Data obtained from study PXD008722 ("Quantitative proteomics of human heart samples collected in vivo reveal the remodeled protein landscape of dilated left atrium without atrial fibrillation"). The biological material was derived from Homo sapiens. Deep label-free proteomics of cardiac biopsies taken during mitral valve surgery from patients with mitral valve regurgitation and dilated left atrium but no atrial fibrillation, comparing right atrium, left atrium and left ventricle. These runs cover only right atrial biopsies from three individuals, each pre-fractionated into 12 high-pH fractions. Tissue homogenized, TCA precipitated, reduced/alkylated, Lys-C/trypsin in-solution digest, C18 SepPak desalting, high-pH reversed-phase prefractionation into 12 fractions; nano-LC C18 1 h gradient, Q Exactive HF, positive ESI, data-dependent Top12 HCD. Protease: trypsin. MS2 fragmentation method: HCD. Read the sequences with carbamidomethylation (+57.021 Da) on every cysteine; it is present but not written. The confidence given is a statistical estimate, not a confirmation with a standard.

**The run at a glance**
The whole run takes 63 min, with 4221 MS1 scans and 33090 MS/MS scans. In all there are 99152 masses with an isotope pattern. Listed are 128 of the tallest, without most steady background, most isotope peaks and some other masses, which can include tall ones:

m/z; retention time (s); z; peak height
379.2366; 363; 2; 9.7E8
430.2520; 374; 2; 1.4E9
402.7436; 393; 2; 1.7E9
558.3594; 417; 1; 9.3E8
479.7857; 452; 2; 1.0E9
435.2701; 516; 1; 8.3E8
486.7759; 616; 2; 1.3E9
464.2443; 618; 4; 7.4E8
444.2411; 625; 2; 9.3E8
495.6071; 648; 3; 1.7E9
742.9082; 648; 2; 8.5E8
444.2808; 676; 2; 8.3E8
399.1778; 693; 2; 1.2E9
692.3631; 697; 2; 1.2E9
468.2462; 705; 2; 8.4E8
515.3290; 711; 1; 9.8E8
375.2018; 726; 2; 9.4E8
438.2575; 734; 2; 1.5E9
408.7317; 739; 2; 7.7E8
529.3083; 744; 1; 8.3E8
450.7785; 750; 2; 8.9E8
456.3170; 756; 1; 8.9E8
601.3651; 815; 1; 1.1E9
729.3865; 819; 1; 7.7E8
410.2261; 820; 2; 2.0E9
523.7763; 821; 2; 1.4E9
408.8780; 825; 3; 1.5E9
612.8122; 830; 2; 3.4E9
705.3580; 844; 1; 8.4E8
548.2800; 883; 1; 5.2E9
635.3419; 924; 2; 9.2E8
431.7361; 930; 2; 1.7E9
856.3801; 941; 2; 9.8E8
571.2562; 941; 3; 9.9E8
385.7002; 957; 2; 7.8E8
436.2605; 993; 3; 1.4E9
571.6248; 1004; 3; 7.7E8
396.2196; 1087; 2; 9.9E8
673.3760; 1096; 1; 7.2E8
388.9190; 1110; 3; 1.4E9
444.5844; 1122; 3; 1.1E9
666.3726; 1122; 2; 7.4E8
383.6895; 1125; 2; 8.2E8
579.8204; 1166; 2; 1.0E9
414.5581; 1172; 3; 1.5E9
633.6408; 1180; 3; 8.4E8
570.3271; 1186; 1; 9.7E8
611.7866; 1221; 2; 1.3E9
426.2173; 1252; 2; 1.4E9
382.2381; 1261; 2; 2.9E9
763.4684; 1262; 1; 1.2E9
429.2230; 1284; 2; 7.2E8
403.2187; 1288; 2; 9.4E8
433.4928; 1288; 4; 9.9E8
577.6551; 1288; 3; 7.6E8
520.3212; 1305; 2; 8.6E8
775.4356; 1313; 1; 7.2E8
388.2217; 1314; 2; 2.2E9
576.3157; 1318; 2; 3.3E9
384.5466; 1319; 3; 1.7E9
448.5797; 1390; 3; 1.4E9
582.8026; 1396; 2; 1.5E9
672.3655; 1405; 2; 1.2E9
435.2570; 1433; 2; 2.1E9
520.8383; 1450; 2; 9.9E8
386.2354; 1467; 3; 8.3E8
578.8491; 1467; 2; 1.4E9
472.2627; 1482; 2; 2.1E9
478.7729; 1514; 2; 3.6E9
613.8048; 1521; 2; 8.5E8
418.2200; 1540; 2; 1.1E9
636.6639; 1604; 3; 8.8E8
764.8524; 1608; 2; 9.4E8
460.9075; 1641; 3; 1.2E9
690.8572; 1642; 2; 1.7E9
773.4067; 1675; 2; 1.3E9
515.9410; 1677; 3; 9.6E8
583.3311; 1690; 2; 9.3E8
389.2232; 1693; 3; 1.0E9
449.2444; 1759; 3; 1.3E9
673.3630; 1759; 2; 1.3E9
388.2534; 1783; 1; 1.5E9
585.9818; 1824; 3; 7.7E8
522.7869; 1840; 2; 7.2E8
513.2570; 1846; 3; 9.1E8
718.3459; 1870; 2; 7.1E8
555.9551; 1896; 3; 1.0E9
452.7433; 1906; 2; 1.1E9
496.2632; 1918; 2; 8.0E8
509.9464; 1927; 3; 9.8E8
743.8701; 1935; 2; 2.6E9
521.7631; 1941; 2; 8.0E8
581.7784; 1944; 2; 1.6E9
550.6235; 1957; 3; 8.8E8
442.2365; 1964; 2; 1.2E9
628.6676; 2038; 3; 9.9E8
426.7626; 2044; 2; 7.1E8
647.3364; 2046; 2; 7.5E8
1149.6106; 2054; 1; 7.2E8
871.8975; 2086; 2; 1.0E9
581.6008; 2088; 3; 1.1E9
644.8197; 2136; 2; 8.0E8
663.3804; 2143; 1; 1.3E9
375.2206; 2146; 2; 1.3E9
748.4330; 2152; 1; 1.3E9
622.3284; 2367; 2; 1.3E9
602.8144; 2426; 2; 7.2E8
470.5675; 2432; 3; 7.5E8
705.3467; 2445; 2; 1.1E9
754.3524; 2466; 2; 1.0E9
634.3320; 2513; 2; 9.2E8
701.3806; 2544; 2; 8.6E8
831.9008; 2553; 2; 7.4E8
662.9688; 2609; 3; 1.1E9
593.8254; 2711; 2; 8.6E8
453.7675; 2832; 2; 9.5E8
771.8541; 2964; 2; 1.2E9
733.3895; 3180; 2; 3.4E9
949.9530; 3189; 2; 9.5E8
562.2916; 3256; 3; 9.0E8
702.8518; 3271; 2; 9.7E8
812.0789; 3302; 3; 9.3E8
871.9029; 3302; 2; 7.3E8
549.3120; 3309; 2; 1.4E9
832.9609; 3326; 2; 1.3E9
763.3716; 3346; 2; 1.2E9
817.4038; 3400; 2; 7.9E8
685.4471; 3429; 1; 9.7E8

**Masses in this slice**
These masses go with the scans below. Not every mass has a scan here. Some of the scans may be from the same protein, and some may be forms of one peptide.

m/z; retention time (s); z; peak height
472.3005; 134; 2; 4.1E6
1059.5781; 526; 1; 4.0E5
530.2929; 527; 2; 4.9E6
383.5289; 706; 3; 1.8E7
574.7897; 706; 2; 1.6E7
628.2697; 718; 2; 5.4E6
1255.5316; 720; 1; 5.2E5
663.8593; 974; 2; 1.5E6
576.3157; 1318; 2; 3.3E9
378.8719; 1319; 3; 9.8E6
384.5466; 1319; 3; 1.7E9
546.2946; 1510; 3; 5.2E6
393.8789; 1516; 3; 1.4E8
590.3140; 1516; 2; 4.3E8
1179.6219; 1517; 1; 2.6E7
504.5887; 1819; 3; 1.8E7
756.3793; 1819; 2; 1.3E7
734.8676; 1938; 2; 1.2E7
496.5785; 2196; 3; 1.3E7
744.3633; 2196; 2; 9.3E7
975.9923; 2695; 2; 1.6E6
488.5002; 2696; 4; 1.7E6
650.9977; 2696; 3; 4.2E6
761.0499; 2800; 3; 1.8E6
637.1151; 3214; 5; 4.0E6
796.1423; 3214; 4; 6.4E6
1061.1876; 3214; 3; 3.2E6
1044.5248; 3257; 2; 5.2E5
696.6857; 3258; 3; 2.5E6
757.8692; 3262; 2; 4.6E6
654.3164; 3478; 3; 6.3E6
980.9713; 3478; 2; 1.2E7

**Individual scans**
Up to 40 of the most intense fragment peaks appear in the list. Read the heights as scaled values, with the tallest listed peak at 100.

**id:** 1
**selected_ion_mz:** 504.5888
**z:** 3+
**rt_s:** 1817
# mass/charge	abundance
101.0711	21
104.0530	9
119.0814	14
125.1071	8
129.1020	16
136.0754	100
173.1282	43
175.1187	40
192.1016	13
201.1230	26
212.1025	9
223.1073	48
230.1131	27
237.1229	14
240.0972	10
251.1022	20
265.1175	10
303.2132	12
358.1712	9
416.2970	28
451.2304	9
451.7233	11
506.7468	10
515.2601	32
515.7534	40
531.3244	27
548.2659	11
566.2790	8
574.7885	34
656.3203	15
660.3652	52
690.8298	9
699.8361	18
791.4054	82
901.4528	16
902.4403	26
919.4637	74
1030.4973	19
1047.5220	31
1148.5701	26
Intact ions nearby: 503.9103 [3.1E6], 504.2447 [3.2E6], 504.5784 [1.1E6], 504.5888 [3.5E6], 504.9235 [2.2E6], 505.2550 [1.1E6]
Ions assigned: 175.1187 -> y1 +R; 303.2132 -> y2 +K; 416.2970 -> y3 +L; 531.3244 -> y4 +D; 660.3652 -> y5 +E; 791.4054 -> y6 +M; 919.4637 -> y7 +Q; 1047.5220 -> y8 +Q; 1148.5701 -> y9 +T; 574.7885 -> y9²⁺; 656.3203 -> y10²⁺ +Y; 699.8361 -> y11²⁺ +S; 201.1230 -> b2 +LS; 901.4528 -> y7-H2O; 902.4403 -> y7-NH3; 451.2304 -> y7-H2O²⁺; 451.7233 -> y7-NH3²⁺; 1030.4973 -> y8-NH3; 515.2601 -> y8-H2O²⁺; 515.7534 -> y8-NH3²⁺; 566.2790 -> y9-NH3²⁺; 690.8298 -> y11-H2O²⁺; 173.1282 -> a2; 212.1025 -> int(TQ-H2O); 223.1073 -> int(SY-CO); 230.1131 -> int(TQ); 237.1229 -> int(YT-CO); 251.1022 -> int(SY); 265.1175 -> int(YT); 358.1712 -> int(TQQ); 101.0711 -> Q immonium; 104.0530 -> M immonium; 136.0754 -> Y immonium
Likeliest peptide: LSYTQQMEDLKR
Conf.: very high
Other contenders: none in contention
From: Myosin-6 (MYH6, P13533)

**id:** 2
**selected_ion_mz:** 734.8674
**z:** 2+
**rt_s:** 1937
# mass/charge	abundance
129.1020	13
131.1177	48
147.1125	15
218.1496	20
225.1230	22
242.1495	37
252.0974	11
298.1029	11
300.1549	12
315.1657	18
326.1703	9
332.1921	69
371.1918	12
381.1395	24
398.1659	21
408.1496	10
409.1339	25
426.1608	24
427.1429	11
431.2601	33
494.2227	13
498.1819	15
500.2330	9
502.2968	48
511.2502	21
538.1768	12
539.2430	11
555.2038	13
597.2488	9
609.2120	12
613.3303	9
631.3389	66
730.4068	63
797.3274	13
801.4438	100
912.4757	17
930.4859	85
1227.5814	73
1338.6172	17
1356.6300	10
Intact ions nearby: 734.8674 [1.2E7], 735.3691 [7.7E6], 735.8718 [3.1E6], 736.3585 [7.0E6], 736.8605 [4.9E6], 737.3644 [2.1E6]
Ions assigned: 147.1125 -> y1 +K; 218.1496 -> y2 +A; 332.1921 -> y3 +N; 431.2601 -> y4 +V; 502.2968 -> y5 +A; 631.3389 -> y6 +E; 730.4068 -> y7 +V; 801.4438 -> y8 +A; 930.4859 -> y9 +E; 1227.5814 -> y12 +D(-h2o)AE; 242.1495 -> b2 +LQ; 539.2430 -> b5 +D(-h2o)AE; 129.1020 -> y1-H2O; 315.1657 -> y3-NH3; 613.3303 -> y6-H2O; 912.4757 -> y9-H2O; 1338.6172 -> y13-NH3; 225.1230 -> b2-NH3; 511.2502 -> a5; 298.1029 -> int(D(-h2o)AE); 300.1549 -> int(EAV); 371.1918 -> int(AVEA); 426.1608 -> int(QD(-h2o)AE); 427.1429 -> int(D(-h2o)AEE)
Likeliest peptide: LQD(-h2o)AEEAVEAVNAK
Conf.: moderate
Other contenders: LQDAE(-h2o)EAVEAVNAK (very low)
The site of the modification is ambiguous.
From: Myosin-6 (MYH6, P13533)

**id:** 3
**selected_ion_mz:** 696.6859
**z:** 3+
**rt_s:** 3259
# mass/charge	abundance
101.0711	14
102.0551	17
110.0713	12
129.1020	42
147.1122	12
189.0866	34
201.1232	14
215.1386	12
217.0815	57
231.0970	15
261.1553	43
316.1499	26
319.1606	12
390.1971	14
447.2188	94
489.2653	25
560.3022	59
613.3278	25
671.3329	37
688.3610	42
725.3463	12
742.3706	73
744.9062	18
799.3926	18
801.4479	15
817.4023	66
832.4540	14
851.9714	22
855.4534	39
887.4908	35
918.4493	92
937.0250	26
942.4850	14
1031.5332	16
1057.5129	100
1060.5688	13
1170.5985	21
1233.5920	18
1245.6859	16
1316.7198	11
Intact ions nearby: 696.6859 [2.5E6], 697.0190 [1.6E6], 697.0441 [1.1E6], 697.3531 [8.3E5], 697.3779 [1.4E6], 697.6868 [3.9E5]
Ions assigned: 147.1122 -> y1 +K; 261.1553 -> y3 +GG; 390.1971 -> y4 +E; 447.2188 -> y5 +G; 560.3022 -> y6 +L; 688.3610 -> y7 +Q; 817.4023 -> y8 +E; 918.4493 -> y9 +T; 1031.5332 -> y10 +L; 1233.5920 -> y12 +SD; 613.3278 -> b5; 742.3706 -> b6 +E; 855.4534 -> b7 +I; 942.4850 -> b8 +S; 1057.5129 -> b9 +D; 1170.5985 -> b10 +L; 129.1020 -> y1-H2O; 671.3329 -> y7-NH3; 799.3926 -> y8-H2O; 725.3463 -> b6-NH3; 201.1232 -> int(IS); 215.1386 -> int(LT); 231.0970 -> int(TE); 316.1499 -> int(ISD); 101.0711 -> Q immonium; 102.0551 -> E immonium
Likeliest peptide: KNLQEEISDLTEQLGEGGK
Conf.: very high
Other contenders: none in contention
From: Myosin-6 (MYH6, P13533)

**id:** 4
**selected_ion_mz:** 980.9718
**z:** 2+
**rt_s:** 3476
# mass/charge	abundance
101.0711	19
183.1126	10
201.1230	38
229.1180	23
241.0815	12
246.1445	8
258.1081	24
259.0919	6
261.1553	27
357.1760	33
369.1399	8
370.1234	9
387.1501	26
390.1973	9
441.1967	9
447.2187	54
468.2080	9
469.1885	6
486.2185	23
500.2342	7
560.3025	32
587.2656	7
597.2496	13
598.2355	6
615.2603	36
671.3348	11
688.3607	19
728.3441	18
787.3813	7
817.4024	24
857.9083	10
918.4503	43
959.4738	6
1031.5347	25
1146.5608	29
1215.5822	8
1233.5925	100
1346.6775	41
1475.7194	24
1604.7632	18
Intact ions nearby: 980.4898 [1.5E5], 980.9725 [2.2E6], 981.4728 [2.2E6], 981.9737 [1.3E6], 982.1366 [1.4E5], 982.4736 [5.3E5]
Against scan 3, the neutral mass is about 127.11 Da lighter. The peaks in common include scan 3's y4, y5, y6, y7, y8, y9, y10 and y12. Moved by the same mass: scan 3's b5 to 486.2185 (b4 here), b6 to 615.2603 (b5 here), b7 to 728.3441 (b6 here).
Ions assigned: 261.1553 -> y3 +GGK; 390.1973 -> y4 +E; 447.2187 -> y5 +G; 560.3025 -> y6 +L; 688.3607 -> y7 +Q; 817.4024 -> y8 +E; 918.4503 -> y9 +T; 1031.5347 -> y10 +L; 1146.5608 -> y11 +D; 1233.5925 -> y12 +S; 1346.6775 -> y13 +I; 1475.7194 -> y14 +E; 1604.7632 -> y15 +E; 229.1180 -> b2 +N(deam)L; 357.1760 -> b3 +Q; 486.2185 -> b4 +E; 615.2603 -> b5 +E; 728.3441 -> b6 +I; 671.3348 -> y7-NH3; 1215.5822 -> y12-H2O; 857.9083 -> y16-H2O²⁺; 468.2080 -> b4-H2O; 469.1885 -> b4-NH3; 597.2496 -> b5-H2O; 598.2355 -> b5-NH3; 201.1230 -> a2; 587.2656 -> a5; 241.0815 -> int(EE-H2O); 258.1081 -> int(QE); 259.0919 -> int(EE); 369.1399 -> int(QEE-H2O); 387.1501 -> int(QEE); 500.2342 -> int(LQEE); 101.0711 -> Q immonium
Likeliest peptide: N(deam)LQEEISDLTEQLGEGGK
Conf.: very high
Other contenders: none in contention
From: Myosin-6 (MYH6, P13533)

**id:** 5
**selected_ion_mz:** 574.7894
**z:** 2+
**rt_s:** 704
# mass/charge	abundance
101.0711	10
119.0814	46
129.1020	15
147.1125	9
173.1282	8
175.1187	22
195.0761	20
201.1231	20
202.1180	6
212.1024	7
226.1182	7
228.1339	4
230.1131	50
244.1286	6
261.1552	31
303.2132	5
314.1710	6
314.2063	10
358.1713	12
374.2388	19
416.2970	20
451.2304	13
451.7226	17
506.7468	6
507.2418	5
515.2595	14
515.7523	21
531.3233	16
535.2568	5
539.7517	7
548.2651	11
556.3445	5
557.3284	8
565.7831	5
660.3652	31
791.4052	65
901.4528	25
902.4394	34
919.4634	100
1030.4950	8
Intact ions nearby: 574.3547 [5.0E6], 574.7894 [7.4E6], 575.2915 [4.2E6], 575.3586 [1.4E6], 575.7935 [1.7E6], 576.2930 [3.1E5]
Relative to scan 1, the neutral mass is about 363.18 Da lighter. The peaks in common include scan 1's y1, y2, y3, y4, y5, y6 and y7.
Ions assigned: 175.1187 -> y1 +R; 303.2132 -> y2 +K; 416.2970 -> y3 +L; 531.3233 -> y4 +D; 660.3652 -> y5 +E; 791.4052 -> y6 +M; 919.4634 -> y7 +Q; 230.1131 -> b2 +TQ; 358.1713 -> b3 +Q; 901.4528 -> y7-H2O; 902.4394 -> y7-NH3; 451.2304 -> y7-H2O²⁺; 451.7226 -> y7-NH3²⁺; 1030.4950 -> y8-NH3; 515.2595 -> y8-H2O²⁺; 515.7523 -> y8-NH3²⁺; 212.1024 -> b2-H2O; 202.1180 -> a2; 565.7831 -> prec-H2O²⁺; 101.0711 -> Q immonium
Likeliest peptide: TQQMEDLKR
Conf.: very high
Other contenders: none in contention
From: Myosin-6 (MYH6, P13533)

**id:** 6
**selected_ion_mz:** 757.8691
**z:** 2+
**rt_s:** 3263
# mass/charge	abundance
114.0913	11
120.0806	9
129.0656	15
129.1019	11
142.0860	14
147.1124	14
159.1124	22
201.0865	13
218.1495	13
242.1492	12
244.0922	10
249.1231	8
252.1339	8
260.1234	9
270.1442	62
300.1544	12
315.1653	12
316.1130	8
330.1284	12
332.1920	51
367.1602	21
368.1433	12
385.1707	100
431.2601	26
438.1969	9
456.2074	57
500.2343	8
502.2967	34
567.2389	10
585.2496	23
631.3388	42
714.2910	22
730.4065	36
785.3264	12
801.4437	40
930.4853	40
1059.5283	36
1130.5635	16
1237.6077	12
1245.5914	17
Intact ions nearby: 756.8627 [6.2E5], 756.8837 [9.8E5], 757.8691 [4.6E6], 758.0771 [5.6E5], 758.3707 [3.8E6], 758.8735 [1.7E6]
Ions assigned: 147.1124 -> y1 +K; 218.1495 -> y2 +A; 332.1920 -> y3 +N; 431.2601 -> y4 +V; 502.2967 -> y5 +A; 631.3388 -> y6 +E; 730.4065 -> y7 +V; 801.4437 -> y8 +A; 930.4853 -> y9 +E; 1059.5283 -> y10 +E; 1130.5635 -> y11 +A; 1245.5914 -> y12 +D; 142.0860 -> b1 +(fo)-L; 270.1442 -> b2 +Q; 385.1707 -> b3 +D; 456.2074 -> b4 +A; 585.2496 -> b5 +E; 714.2910 -> b6 +E; 785.3264 -> b7 +A; 129.1019 -> y1-H2O; 315.1653 -> y3-NH3; 252.1339 -> b2-H2O; 367.1602 -> b3-H2O; 368.1433 -> b3-NH3; 438.1969 -> b4-H2O; 567.2389 -> b5-H2O; 114.0913 -> a1; 242.1492 -> a2; 201.0865 -> int(AE); 244.0922 -> int(QD); 300.1544 -> int(EAV); 316.1130 -> int(DAE); 330.1284 -> int(AEE)
Likeliest peptide: (fo)-LQDAEEAVEAVNAK
Conf.: high
Other contenders: none in contention
From: Myosin-6 (MYH6, P13533)

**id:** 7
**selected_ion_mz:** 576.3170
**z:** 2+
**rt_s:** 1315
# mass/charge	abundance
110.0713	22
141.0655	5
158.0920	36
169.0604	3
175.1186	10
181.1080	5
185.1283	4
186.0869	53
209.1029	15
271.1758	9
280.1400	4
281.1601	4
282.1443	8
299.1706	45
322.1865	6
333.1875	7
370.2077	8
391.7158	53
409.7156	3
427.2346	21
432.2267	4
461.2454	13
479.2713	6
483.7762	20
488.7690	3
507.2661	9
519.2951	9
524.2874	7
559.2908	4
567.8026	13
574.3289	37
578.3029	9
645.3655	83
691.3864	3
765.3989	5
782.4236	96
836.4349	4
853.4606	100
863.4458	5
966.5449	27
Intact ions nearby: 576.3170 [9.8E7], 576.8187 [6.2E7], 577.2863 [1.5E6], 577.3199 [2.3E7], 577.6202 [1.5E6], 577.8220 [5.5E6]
Ions assigned: 175.1186 -> y1 +R; 333.1875 -> y3 +SA; 461.2454 -> y4 +Q; 574.3289 -> y5 +L; 645.3655 -> y6 +A; 782.4236 -> y7 +H; 391.7158 -> y7²⁺; 853.4606 -> y8 +A; 427.2346 -> y8²⁺; 966.5449 -> y9 +L; 483.7762 -> y9²⁺; 519.2951 -> y10²⁺ +A; 186.0869 -> b2 +NA; 299.1706 -> b3 +L; 370.2077 -> b4 +A; 507.2661 -> b5 +H; 578.3029 -> b6 +A; 691.3864 -> b7 +L; 765.3989 -> y7-NH3; 836.4349 -> y8-NH3; 169.0604 -> b2-NH3; 281.1601 -> b3-H2O; 282.1443 -> b3-NH3; 158.0920 -> a2; 271.1758 -> a3; 479.2713 -> a5; 567.8026 -> prec-NH3²⁺; 181.1080 -> int(AH-CO); 185.1283 -> int(AL); 209.1029 -> int(AH); 280.1400 -> int(AHA); 322.1865 -> int(LAH); 110.0713 -> H immonium
Likeliest peptide: NALAHALQSAR
Conf.: very high
Other contenders: none in contention
From: Myosin-6 (MYH6, P13533) (or a close relative)

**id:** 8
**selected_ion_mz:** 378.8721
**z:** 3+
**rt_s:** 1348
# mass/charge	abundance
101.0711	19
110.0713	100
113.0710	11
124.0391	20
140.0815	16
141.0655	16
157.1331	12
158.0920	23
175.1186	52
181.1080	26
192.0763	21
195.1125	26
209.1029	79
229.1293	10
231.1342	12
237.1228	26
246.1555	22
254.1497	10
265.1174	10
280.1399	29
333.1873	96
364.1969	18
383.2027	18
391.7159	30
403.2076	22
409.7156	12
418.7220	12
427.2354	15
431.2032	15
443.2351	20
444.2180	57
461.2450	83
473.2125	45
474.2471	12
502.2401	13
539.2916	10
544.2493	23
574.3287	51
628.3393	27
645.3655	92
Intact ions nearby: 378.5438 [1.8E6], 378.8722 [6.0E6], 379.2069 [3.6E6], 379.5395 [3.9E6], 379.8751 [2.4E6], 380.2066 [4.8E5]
Compared with scan 7, this peptide measures about 17.02 Da lighter. The peaks in common include scan 7's y1, y3, y4, y5, y6, y7²⁺ and y8²⁺.
Ions assigned: 175.1186 -> y1 +R; 246.1555 -> y2 +A; 333.1873 -> y3 +S; 461.2450 -> y4 +Q; 574.3287 -> y5 +L; 645.3655 -> y6 +A; 391.7159 -> y7²⁺ +H; 427.2354 -> y8²⁺ +A; 158.0920 -> y1-NH3; 229.1293 -> y2-NH3; 443.2351 -> y4-H2O; 444.2180 -> y4-NH3; 628.3393 -> y6-NH3; 383.2027 -> y7-NH3²⁺; 418.7220 -> y8-NH3²⁺; 265.1174 -> b3-NH3; 473.2125 -> b5-NH3; 544.2493 -> b6-NH3; 141.0655 -> a2; 254.1497 -> a3; 181.1080 -> int(AH-CO); 209.1029 -> int(AH); 280.1399 -> int(AHA); 101.0711 -> Q immonium; 110.0713 -> H immonium
Likeliest peptide: N(-nh3)ALAHALQSAR
Conf.: moderate
Other contenders: none in contention
From: Myosin-6 (MYH6, P13533) (or a close relative), if the peptide is right

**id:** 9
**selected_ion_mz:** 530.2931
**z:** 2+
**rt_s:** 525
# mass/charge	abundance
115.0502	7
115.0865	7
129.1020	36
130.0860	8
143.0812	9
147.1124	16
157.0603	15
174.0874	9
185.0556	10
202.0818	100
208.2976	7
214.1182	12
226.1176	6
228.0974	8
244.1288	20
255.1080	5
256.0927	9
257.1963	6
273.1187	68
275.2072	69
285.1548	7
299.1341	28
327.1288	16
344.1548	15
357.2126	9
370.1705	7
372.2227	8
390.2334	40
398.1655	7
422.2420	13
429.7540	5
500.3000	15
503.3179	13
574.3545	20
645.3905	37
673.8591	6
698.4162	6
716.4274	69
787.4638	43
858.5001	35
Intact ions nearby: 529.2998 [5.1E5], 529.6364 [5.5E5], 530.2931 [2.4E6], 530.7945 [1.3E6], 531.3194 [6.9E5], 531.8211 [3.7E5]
Ions assigned: 147.1124 -> y1 +K; 275.2072 -> y2 +K; 390.2334 -> y3 +D; 503.3179 -> y4 +L; 574.3545 -> y5 +A; 645.3905 -> y6 +A; 716.4274 -> y7 +A; 787.4638 -> y8 +A; 858.5001 -> y9 +A; 429.7540 -> y9²⁺; 202.0818 -> b2 +SN; 273.1187 -> b3 +A; 344.1548 -> b4 +A; 129.1020 -> y1-H2O; 130.0860 -> y1-NH3; 257.1963 -> y2-H2O; 372.2227 -> y3-H2O; 698.4162 -> y7-H2O; 185.0556 -> b2-NH3; 255.1080 -> b3-H2O; 256.0927 -> b3-NH3; 327.1288 -> b4-NH3; 398.1655 -> b5-NH3; 174.0874 -> a2; 115.0865 -> int(AA-CO); 143.0812 -> int(AA); 214.1182 -> int(AAA); 244.1288 -> int(DK); 285.1548 -> int(AAAA); 357.2126 -> int(LDK)
Likeliest peptide: SNAAAAALDKK
Conf.: very high
Other contenders: none in contention
From: Myosin-6 (MYH6, P13533) (or a close relative)

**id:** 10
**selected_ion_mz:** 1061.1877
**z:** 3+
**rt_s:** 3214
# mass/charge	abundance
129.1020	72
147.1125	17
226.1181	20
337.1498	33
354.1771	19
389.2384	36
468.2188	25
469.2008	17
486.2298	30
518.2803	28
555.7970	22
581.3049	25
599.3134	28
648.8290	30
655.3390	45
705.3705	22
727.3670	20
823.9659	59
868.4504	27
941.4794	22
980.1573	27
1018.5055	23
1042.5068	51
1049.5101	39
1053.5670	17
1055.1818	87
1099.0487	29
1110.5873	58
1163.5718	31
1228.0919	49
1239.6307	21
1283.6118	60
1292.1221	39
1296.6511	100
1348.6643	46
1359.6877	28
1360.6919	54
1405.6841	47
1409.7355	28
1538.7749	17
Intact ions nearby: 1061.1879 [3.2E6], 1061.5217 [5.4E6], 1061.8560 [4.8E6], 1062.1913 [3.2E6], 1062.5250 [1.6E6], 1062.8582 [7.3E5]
Ions assigned: 147.1125 -> y1 +K; 389.2384 -> y3 +LE; 518.2803 -> y4 +E; 655.3390 -> y5 +H; 868.4504 -> y7 +NV; 1053.5670 -> y9 +GK; 1110.5873 -> y10 +G; 555.7970 -> y10²⁺; 1239.6307 -> y11 +E; 1296.6511 -> y12 +G; 648.8290 -> y12²⁺; 1409.7355 -> y13 +L; 705.3705 -> y13²⁺; 1538.7749 -> y14 +Q(deam); 941.4794 -> y17²⁺ +LTE; 1042.5068 -> y19²⁺ +SD; 1099.0487 -> y20²⁺ +I; 1163.5718 -> y21²⁺ +E; 1228.0919 -> y22²⁺ +E; 1292.1221 -> y23²⁺ +Q; 1348.6643 -> y24²⁺ +L; 1405.6841 -> y25²⁺ +N; 980.1573 -> y26³⁺ +K; 486.2298 -> b4; 599.3134 -> b5 +L; 727.3670 -> b6 +Q; 129.1020 -> y1-H2O; 1283.6118 -> y23-NH3²⁺; 354.1771 -> b3-H2O; 468.2188 -> b4-H2O; 469.2008 -> b4-NH3; 581.3049 -> b5-H2O; 1055.1818 -> prec-H2O³⁺
Likeliest peptide: ENKNLQEEISDLTEQ(deam)LGEGGKNVHELEK
Conf.: very high
Other contenders: none in contention
From: Myosin-6 (MYH6, P13533)

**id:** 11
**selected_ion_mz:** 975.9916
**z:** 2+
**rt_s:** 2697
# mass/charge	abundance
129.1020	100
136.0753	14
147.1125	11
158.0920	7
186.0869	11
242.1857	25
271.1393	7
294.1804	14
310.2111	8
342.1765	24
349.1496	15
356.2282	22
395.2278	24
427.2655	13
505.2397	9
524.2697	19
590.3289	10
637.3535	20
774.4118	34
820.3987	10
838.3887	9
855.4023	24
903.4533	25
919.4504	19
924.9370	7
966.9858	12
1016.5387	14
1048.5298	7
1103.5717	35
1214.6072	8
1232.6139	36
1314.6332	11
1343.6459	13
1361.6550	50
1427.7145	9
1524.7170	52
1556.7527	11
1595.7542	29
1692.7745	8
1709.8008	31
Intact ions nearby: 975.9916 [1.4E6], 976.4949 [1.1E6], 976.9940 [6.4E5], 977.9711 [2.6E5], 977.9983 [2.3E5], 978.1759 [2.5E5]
Ions assigned: 147.1125 -> y1 +K; 294.1804 -> y2 +F; 395.2278 -> y3 +T; 524.2697 -> y4 +E; 637.3535 -> y5 +L; 774.4118 -> y6 +H; 903.4533 -> y7 +E; 1016.5387 -> y8 +L; 1103.5717 -> y9 +S; 1232.6139 -> y10 +E; 1361.6550 -> y11 +E; 1524.7170 -> y12 +Y; 1595.7542 -> y13 +A; 1709.8008 -> y14 +N; 855.4023 -> y14²⁺; 919.4504 -> y15²⁺ +K; 242.1857 -> b2 +LK; 356.2282 -> b3 +N; 427.2655 -> b4 +A; 590.3289 -> b5 +Y; 1048.5298 -> b9; 1314.6332 -> b11 +EH; 1427.7145 -> b12 +L; 1556.7527 -> b13 +E; 129.1020 -> y1-H2O; 1214.6072 -> y10-H2O; 1343.6459 -> y11-H2O; 1692.7745 -> y14-NH3; 820.3987 -> b14-H2O²⁺; 966.9858 -> prec-H2O²⁺; 158.0920 -> int(NA-CO); 186.0869 -> int(NA); 349.1496 -> int(NAY); 136.0753 -> Y immonium
Likeliest peptide: LKNAYEESLEHLETFK
Conf.: very high
Other contenders: none in contention
From: Myosin-6 (MYH6, P13533) (or a close relative)

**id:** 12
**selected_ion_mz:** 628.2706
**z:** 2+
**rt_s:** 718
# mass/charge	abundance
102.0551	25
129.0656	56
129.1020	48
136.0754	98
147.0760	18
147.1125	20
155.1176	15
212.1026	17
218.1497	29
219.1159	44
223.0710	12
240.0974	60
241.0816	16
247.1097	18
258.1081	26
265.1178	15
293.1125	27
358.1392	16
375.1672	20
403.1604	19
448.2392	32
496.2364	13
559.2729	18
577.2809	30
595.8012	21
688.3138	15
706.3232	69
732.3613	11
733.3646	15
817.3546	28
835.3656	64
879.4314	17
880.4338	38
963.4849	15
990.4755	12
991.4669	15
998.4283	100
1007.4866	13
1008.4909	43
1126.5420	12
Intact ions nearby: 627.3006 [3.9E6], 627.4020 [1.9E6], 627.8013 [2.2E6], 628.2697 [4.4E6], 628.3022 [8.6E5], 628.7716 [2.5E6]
Ions assigned: 147.1125 -> y1 +K; 218.1497 -> y2 +A; 448.2392 -> y4 +TE; 577.2809 -> y5 +E; 706.3232 -> y6 +E; 835.3656 -> y7 +E; 998.4283 -> y8 +Y; 258.1081 -> b2 +EQ; 129.1020 -> y1-H2O; 559.2729 -> y5-H2O; 688.3138 -> y6-H2O; 817.3546 -> y7-H2O; 240.0974 -> b2-H2O; 241.0816 -> b2-NH3; 403.1604 -> b3-H2O; 102.0551 -> a1; 265.1178 -> int(YE-CO); 293.1125 -> int(YE); 136.0754 -> Y immonium
Likeliest peptide: EQYEEETEAK
Conf.: very high
Other contenders: none in contention
From: Myosin-6 (MYH6, P13533) (or a close relative)

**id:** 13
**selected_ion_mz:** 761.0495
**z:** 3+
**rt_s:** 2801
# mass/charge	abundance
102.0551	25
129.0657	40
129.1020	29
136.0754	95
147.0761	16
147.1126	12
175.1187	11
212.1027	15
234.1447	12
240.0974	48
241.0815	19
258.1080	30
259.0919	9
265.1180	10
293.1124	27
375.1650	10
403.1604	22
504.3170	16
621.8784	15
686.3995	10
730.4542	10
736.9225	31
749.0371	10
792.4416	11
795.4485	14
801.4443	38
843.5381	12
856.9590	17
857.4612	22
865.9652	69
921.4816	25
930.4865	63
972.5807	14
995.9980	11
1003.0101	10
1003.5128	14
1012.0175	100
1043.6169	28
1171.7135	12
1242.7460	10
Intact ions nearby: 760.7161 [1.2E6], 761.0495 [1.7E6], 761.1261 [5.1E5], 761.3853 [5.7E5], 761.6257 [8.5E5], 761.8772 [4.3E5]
Ions assigned: 147.1126 -> y1 +K; 234.1447 -> y2 +S; 730.4542 -> y6; 843.5381 -> y7 +L; 972.5807 -> y8 +E; 1043.6169 -> y9 +A; 1171.7135 -> y10 +K; 1242.7460 -> y11 +A; 621.8784 -> y11²⁺; 686.3995 -> y12²⁺ +E; 736.9225 -> y13²⁺ +T; 801.4443 -> y14²⁺ +E; 865.9652 -> y15²⁺ +E; 930.4865 -> y16²⁺ +E; 1012.0175 -> y17²⁺ +Y; 258.1080 -> b2 +EQ; 129.1020 -> y1-H2O; 792.4416 -> y14-H2O²⁺; 856.9590 -> y15-H2O²⁺; 921.4816 -> y16-H2O²⁺; 1003.0101 -> y17-H2O²⁺; 1003.5128 -> y17-NH3²⁺; 240.0974 -> b2-H2O; 241.0815 -> b2-NH3; 403.1604 -> b3-H2O; 102.0551 -> a1; 259.0919 -> int(EE); 265.1180 -> int(YE-CO); 293.1124 -> int(YE); 136.0754 -> Y immonium; 857.4612 -> y15-H2O²⁺ 13C
Likeliest peptide: EQYEEETEAKAELQRVLSK isolated at M+1
Conf.: very high
Other contenders: none in contention
From: Myosin-6 (MYH6, P13533) (or a close relative)

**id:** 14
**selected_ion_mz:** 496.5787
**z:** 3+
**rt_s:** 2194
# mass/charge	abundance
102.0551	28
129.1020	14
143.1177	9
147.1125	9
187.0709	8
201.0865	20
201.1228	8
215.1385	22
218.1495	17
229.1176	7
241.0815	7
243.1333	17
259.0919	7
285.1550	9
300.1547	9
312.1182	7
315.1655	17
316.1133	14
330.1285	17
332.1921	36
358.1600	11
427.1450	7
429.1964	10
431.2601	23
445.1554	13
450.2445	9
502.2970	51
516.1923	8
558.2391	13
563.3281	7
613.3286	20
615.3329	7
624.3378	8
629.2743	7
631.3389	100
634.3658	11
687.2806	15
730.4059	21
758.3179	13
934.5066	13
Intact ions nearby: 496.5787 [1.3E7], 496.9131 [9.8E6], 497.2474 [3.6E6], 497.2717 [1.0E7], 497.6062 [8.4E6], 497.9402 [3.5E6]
Against scan 6, this peptide measures about 27.01 Da lighter. The peaks in common include that scan's y1, y2, y3, y4, y5, y6 and y7. Moved by the same mass: scan 6's b2 to 243.1333, b3 to 358.1600, b4 to 429.1964, b5 to 558.2391, b6 to 687.2806.
Ions assigned: 147.1125 -> y1 +K; 218.1495 -> y2 +A; 332.1921 -> y3 +N; 431.2601 -> y4 +V; 502.2970 -> y5 +A; 631.3389 -> y6 +E; 730.4059 -> y7 +V; 243.1333 -> b2 +LQ(deam); 358.1600 -> b3 +D; 429.1964 -> b4 +A; 558.2391 -> b5 +E; 687.2806 -> b6 +E; 758.3179 -> b7 +A; 129.1020 -> y1-H2O; 201.1228 -> y2-NH3; 315.1655 -> y3-NH3; 613.3286 -> y6-H2O; 215.1385 -> a2; 187.0709 -> int(DA); 201.0865 -> int(AE); 229.1176 -> int(VE); 241.0815 -> int(EE-H2O); 259.0919 -> int(EE); 285.1550 -> int(AVN); 300.1547 -> int(EAV); 312.1182 -> int(AEE-H2O); 316.1133 -> int(Q(deam)DA); 330.1285 -> int(AEE); 445.1554 -> int(Q(deam)DAE); 102.0551 -> E immonium
Likeliest peptide: LQ(deam)DAEEAVEAVNAK
Conf.: very high
Other contenders: none in contention
From: Myosin-6 (MYH6, P13533)

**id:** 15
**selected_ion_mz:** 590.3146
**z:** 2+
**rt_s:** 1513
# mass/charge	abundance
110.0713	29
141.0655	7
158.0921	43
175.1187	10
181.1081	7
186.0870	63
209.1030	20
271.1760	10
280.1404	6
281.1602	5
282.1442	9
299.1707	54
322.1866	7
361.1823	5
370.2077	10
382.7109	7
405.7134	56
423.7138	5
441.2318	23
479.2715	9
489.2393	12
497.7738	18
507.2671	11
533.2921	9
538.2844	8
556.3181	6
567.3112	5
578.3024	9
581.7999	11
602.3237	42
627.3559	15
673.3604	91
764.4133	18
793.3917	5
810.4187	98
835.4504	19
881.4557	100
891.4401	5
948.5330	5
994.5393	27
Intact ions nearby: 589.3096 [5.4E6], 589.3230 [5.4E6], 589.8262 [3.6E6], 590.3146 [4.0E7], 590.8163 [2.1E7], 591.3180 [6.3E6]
Against scan 7, the neutral mass is about 28.00 Da heavier. Recurring here: scan 7's b2, b3, b4, b5, b6 and y1. Moved by the same mass: scan 7's y3 to 361.1823, y4 to 489.2393, y5 to 602.3237, y6 to 673.3604, y7 to 810.4187.
Ions assigned: 175.1187 -> y1 +R; 361.1823 -> y3 +S(fo)A; 489.2393 -> y4 +Q; 602.3237 -> y5 +L; 673.3604 -> y6 +A; 810.4187 -> y7 +H; 405.7134 -> y7²⁺; 881.4557 -> y8 +A; 441.2318 -> y8²⁺; 994.5393 -> y9 +L; 497.7738 -> y9²⁺; 533.2921 -> y10²⁺ +A; 186.0870 -> b2 +NA; 299.1707 -> b3 +L; 370.2077 -> b4 +A; 507.2671 -> b5 +H; 578.3024 -> b6 +A; 793.3917 -> y7-NH3; 281.1602 -> b3-H2O; 282.1442 -> b3-NH3; 158.0921 -> a2; 271.1760 -> a3; 479.2715 -> a5; 581.7999 -> prec-NH3²⁺; 181.1081 -> int(AH-CO); 209.1030 -> int(AH); 280.1404 -> int(AHA); 322.1866 -> int(LAH); 110.0713 -> H immonium
Likeliest peptide: NALAHALQS(fo)AR
Conf.: high
Other contenders: none in contention
From: Myosin-6 (MYH6, P13533) (or a close relative)

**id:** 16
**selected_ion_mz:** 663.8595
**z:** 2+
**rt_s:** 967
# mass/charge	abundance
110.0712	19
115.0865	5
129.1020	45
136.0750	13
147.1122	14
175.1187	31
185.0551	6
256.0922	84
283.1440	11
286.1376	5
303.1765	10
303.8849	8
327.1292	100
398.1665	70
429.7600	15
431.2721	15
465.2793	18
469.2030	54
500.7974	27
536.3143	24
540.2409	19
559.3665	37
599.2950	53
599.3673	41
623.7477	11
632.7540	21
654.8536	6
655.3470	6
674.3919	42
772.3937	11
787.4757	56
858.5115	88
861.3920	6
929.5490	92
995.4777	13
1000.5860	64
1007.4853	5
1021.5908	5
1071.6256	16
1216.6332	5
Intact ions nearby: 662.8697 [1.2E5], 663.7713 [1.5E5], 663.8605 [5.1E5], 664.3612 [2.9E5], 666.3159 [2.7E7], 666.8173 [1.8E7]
Ions assigned: 175.1187 -> y1 +R; 303.1765 -> y2 +Q; 431.2721 -> y3 +K; 559.3665 -> y4 +K; 674.3919 -> y5 +D; 787.4757 -> y6 +L; 858.5115 -> y7 +A; 429.7600 -> y7²⁺; 929.5490 -> y8 +A; 465.2793 -> y8²⁺; 1000.5860 -> y9 +A; 500.7974 -> y9²⁺; 1071.6256 -> y10 +A; 536.3143 -> y10²⁺; 185.0551 -> b2 +SN(-nh3); 256.0922 -> b3 +A; 327.1292 -> b4 +A; 398.1665 -> b5 +A; 469.2030 -> b6 +A; 540.2409 -> b7 +A; 654.8536 -> prec-H2O²⁺; 655.3470 -> prec-NH3²⁺
Likeliest peptide: SN(-nh3)AAAAALDKKQR
Conf.: moderate
Other contenders: none in contention
From: Myosin-6 (MYH6, P13533) (or a close relative), if the peptide is right

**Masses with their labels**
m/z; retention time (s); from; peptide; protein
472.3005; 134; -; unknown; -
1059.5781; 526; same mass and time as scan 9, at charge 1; SNAAAAALDKK; MYH6 (or a close relative)
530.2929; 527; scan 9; SNAAAAALDKK; MYH6 (or a close relative)
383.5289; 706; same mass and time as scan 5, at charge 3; TQQMEDLKR; MYH6
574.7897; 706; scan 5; TQQMEDLKR; MYH6
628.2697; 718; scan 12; EQYEEETEAK; MYH6 (or a close relative)
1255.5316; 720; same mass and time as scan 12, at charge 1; EQYEEETEAK; MYH6 (or a close relative)
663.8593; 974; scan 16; SN(-nh3)AAAAALDKKQR (uncertain); MYH6 (or a close relative), if the peptide is right
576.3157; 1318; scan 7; NALAHALQSAR; MYH6 (or a close relative)
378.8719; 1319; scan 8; N(-nh3)ALAHALQSAR (uncertain); MYH6 (or a close relative), if the peptide is right
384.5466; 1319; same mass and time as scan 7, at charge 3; NALAHALQSAR; MYH6 (or a close relative)
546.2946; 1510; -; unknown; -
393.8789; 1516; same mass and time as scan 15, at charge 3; NALAHALQS(fo)AR; MYH6 (or a close relative)
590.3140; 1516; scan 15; NALAHALQS(fo)AR; MYH6 (or a close relative)
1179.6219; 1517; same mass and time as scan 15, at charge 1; NALAHALQS(fo)AR; MYH6 (or a close relative)
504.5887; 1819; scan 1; LSYTQQMEDLKR; MYH6
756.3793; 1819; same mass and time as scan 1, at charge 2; LSYTQQMEDLKR; MYH6
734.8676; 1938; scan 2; LQD(-h2o)AEEAVEAVNAK (site uncertain); MYH6
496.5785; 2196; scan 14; LQ(deam)DAEEAVEAVNAK; MYH6
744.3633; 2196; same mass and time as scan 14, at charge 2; LQ(deam)DAEEAVEAVNAK; MYH6
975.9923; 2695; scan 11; LKNAYEESLEHLETFK; MYH6 (or a close relative)
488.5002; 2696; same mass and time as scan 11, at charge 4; LKNAYEESLEHLETFK; MYH6 (or a close relative)
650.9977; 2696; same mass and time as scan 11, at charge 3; LKNAYEESLEHLETFK; MYH6 (or a close relative)
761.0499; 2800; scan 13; EQYEEETEAKAELQRVLSK isolated at M+1; MYH6 (or a close relative)
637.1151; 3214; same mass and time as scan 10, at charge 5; ENKNLQEEISDLTEQ(deam)LGEGGKNVHELEK; MYH6
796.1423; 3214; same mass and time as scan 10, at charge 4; ENKNLQEEISDLTEQ(deam)LGEGGKNVHELEK; MYH6
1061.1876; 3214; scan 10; ENKNLQEEISDLTEQ(deam)LGEGGKNVHELEK; MYH6
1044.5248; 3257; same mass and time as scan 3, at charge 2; KNLQEEISDLTEQLGEGGK; MYH6
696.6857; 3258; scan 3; KNLQEEISDLTEQLGEGGK; MYH6
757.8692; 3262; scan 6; (fo)-LQDAEEAVEAVNAK; MYH6
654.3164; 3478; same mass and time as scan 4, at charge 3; N(deam)LQEEISDLTEQLGEGGK; MYH6
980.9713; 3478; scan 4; N(deam)LQEEISDLTEQLGEGGK; MYH6

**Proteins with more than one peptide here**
- Scans 1, 2, 3, 4, 5, 6, 7, 9, 10, 11, 12, 13, 14 and 15: 11 peptides of Myosin-6 (MYH6, P13533). These scans cover residues 1308-1319, 1329-1339, 1347-1365, 1399-1412, 1437-1447, 1486-1501 and 1503-1530 of its 1939 residues. 5 of the peptides could also come from a close relative. Scans 8 and 16 may belong here too.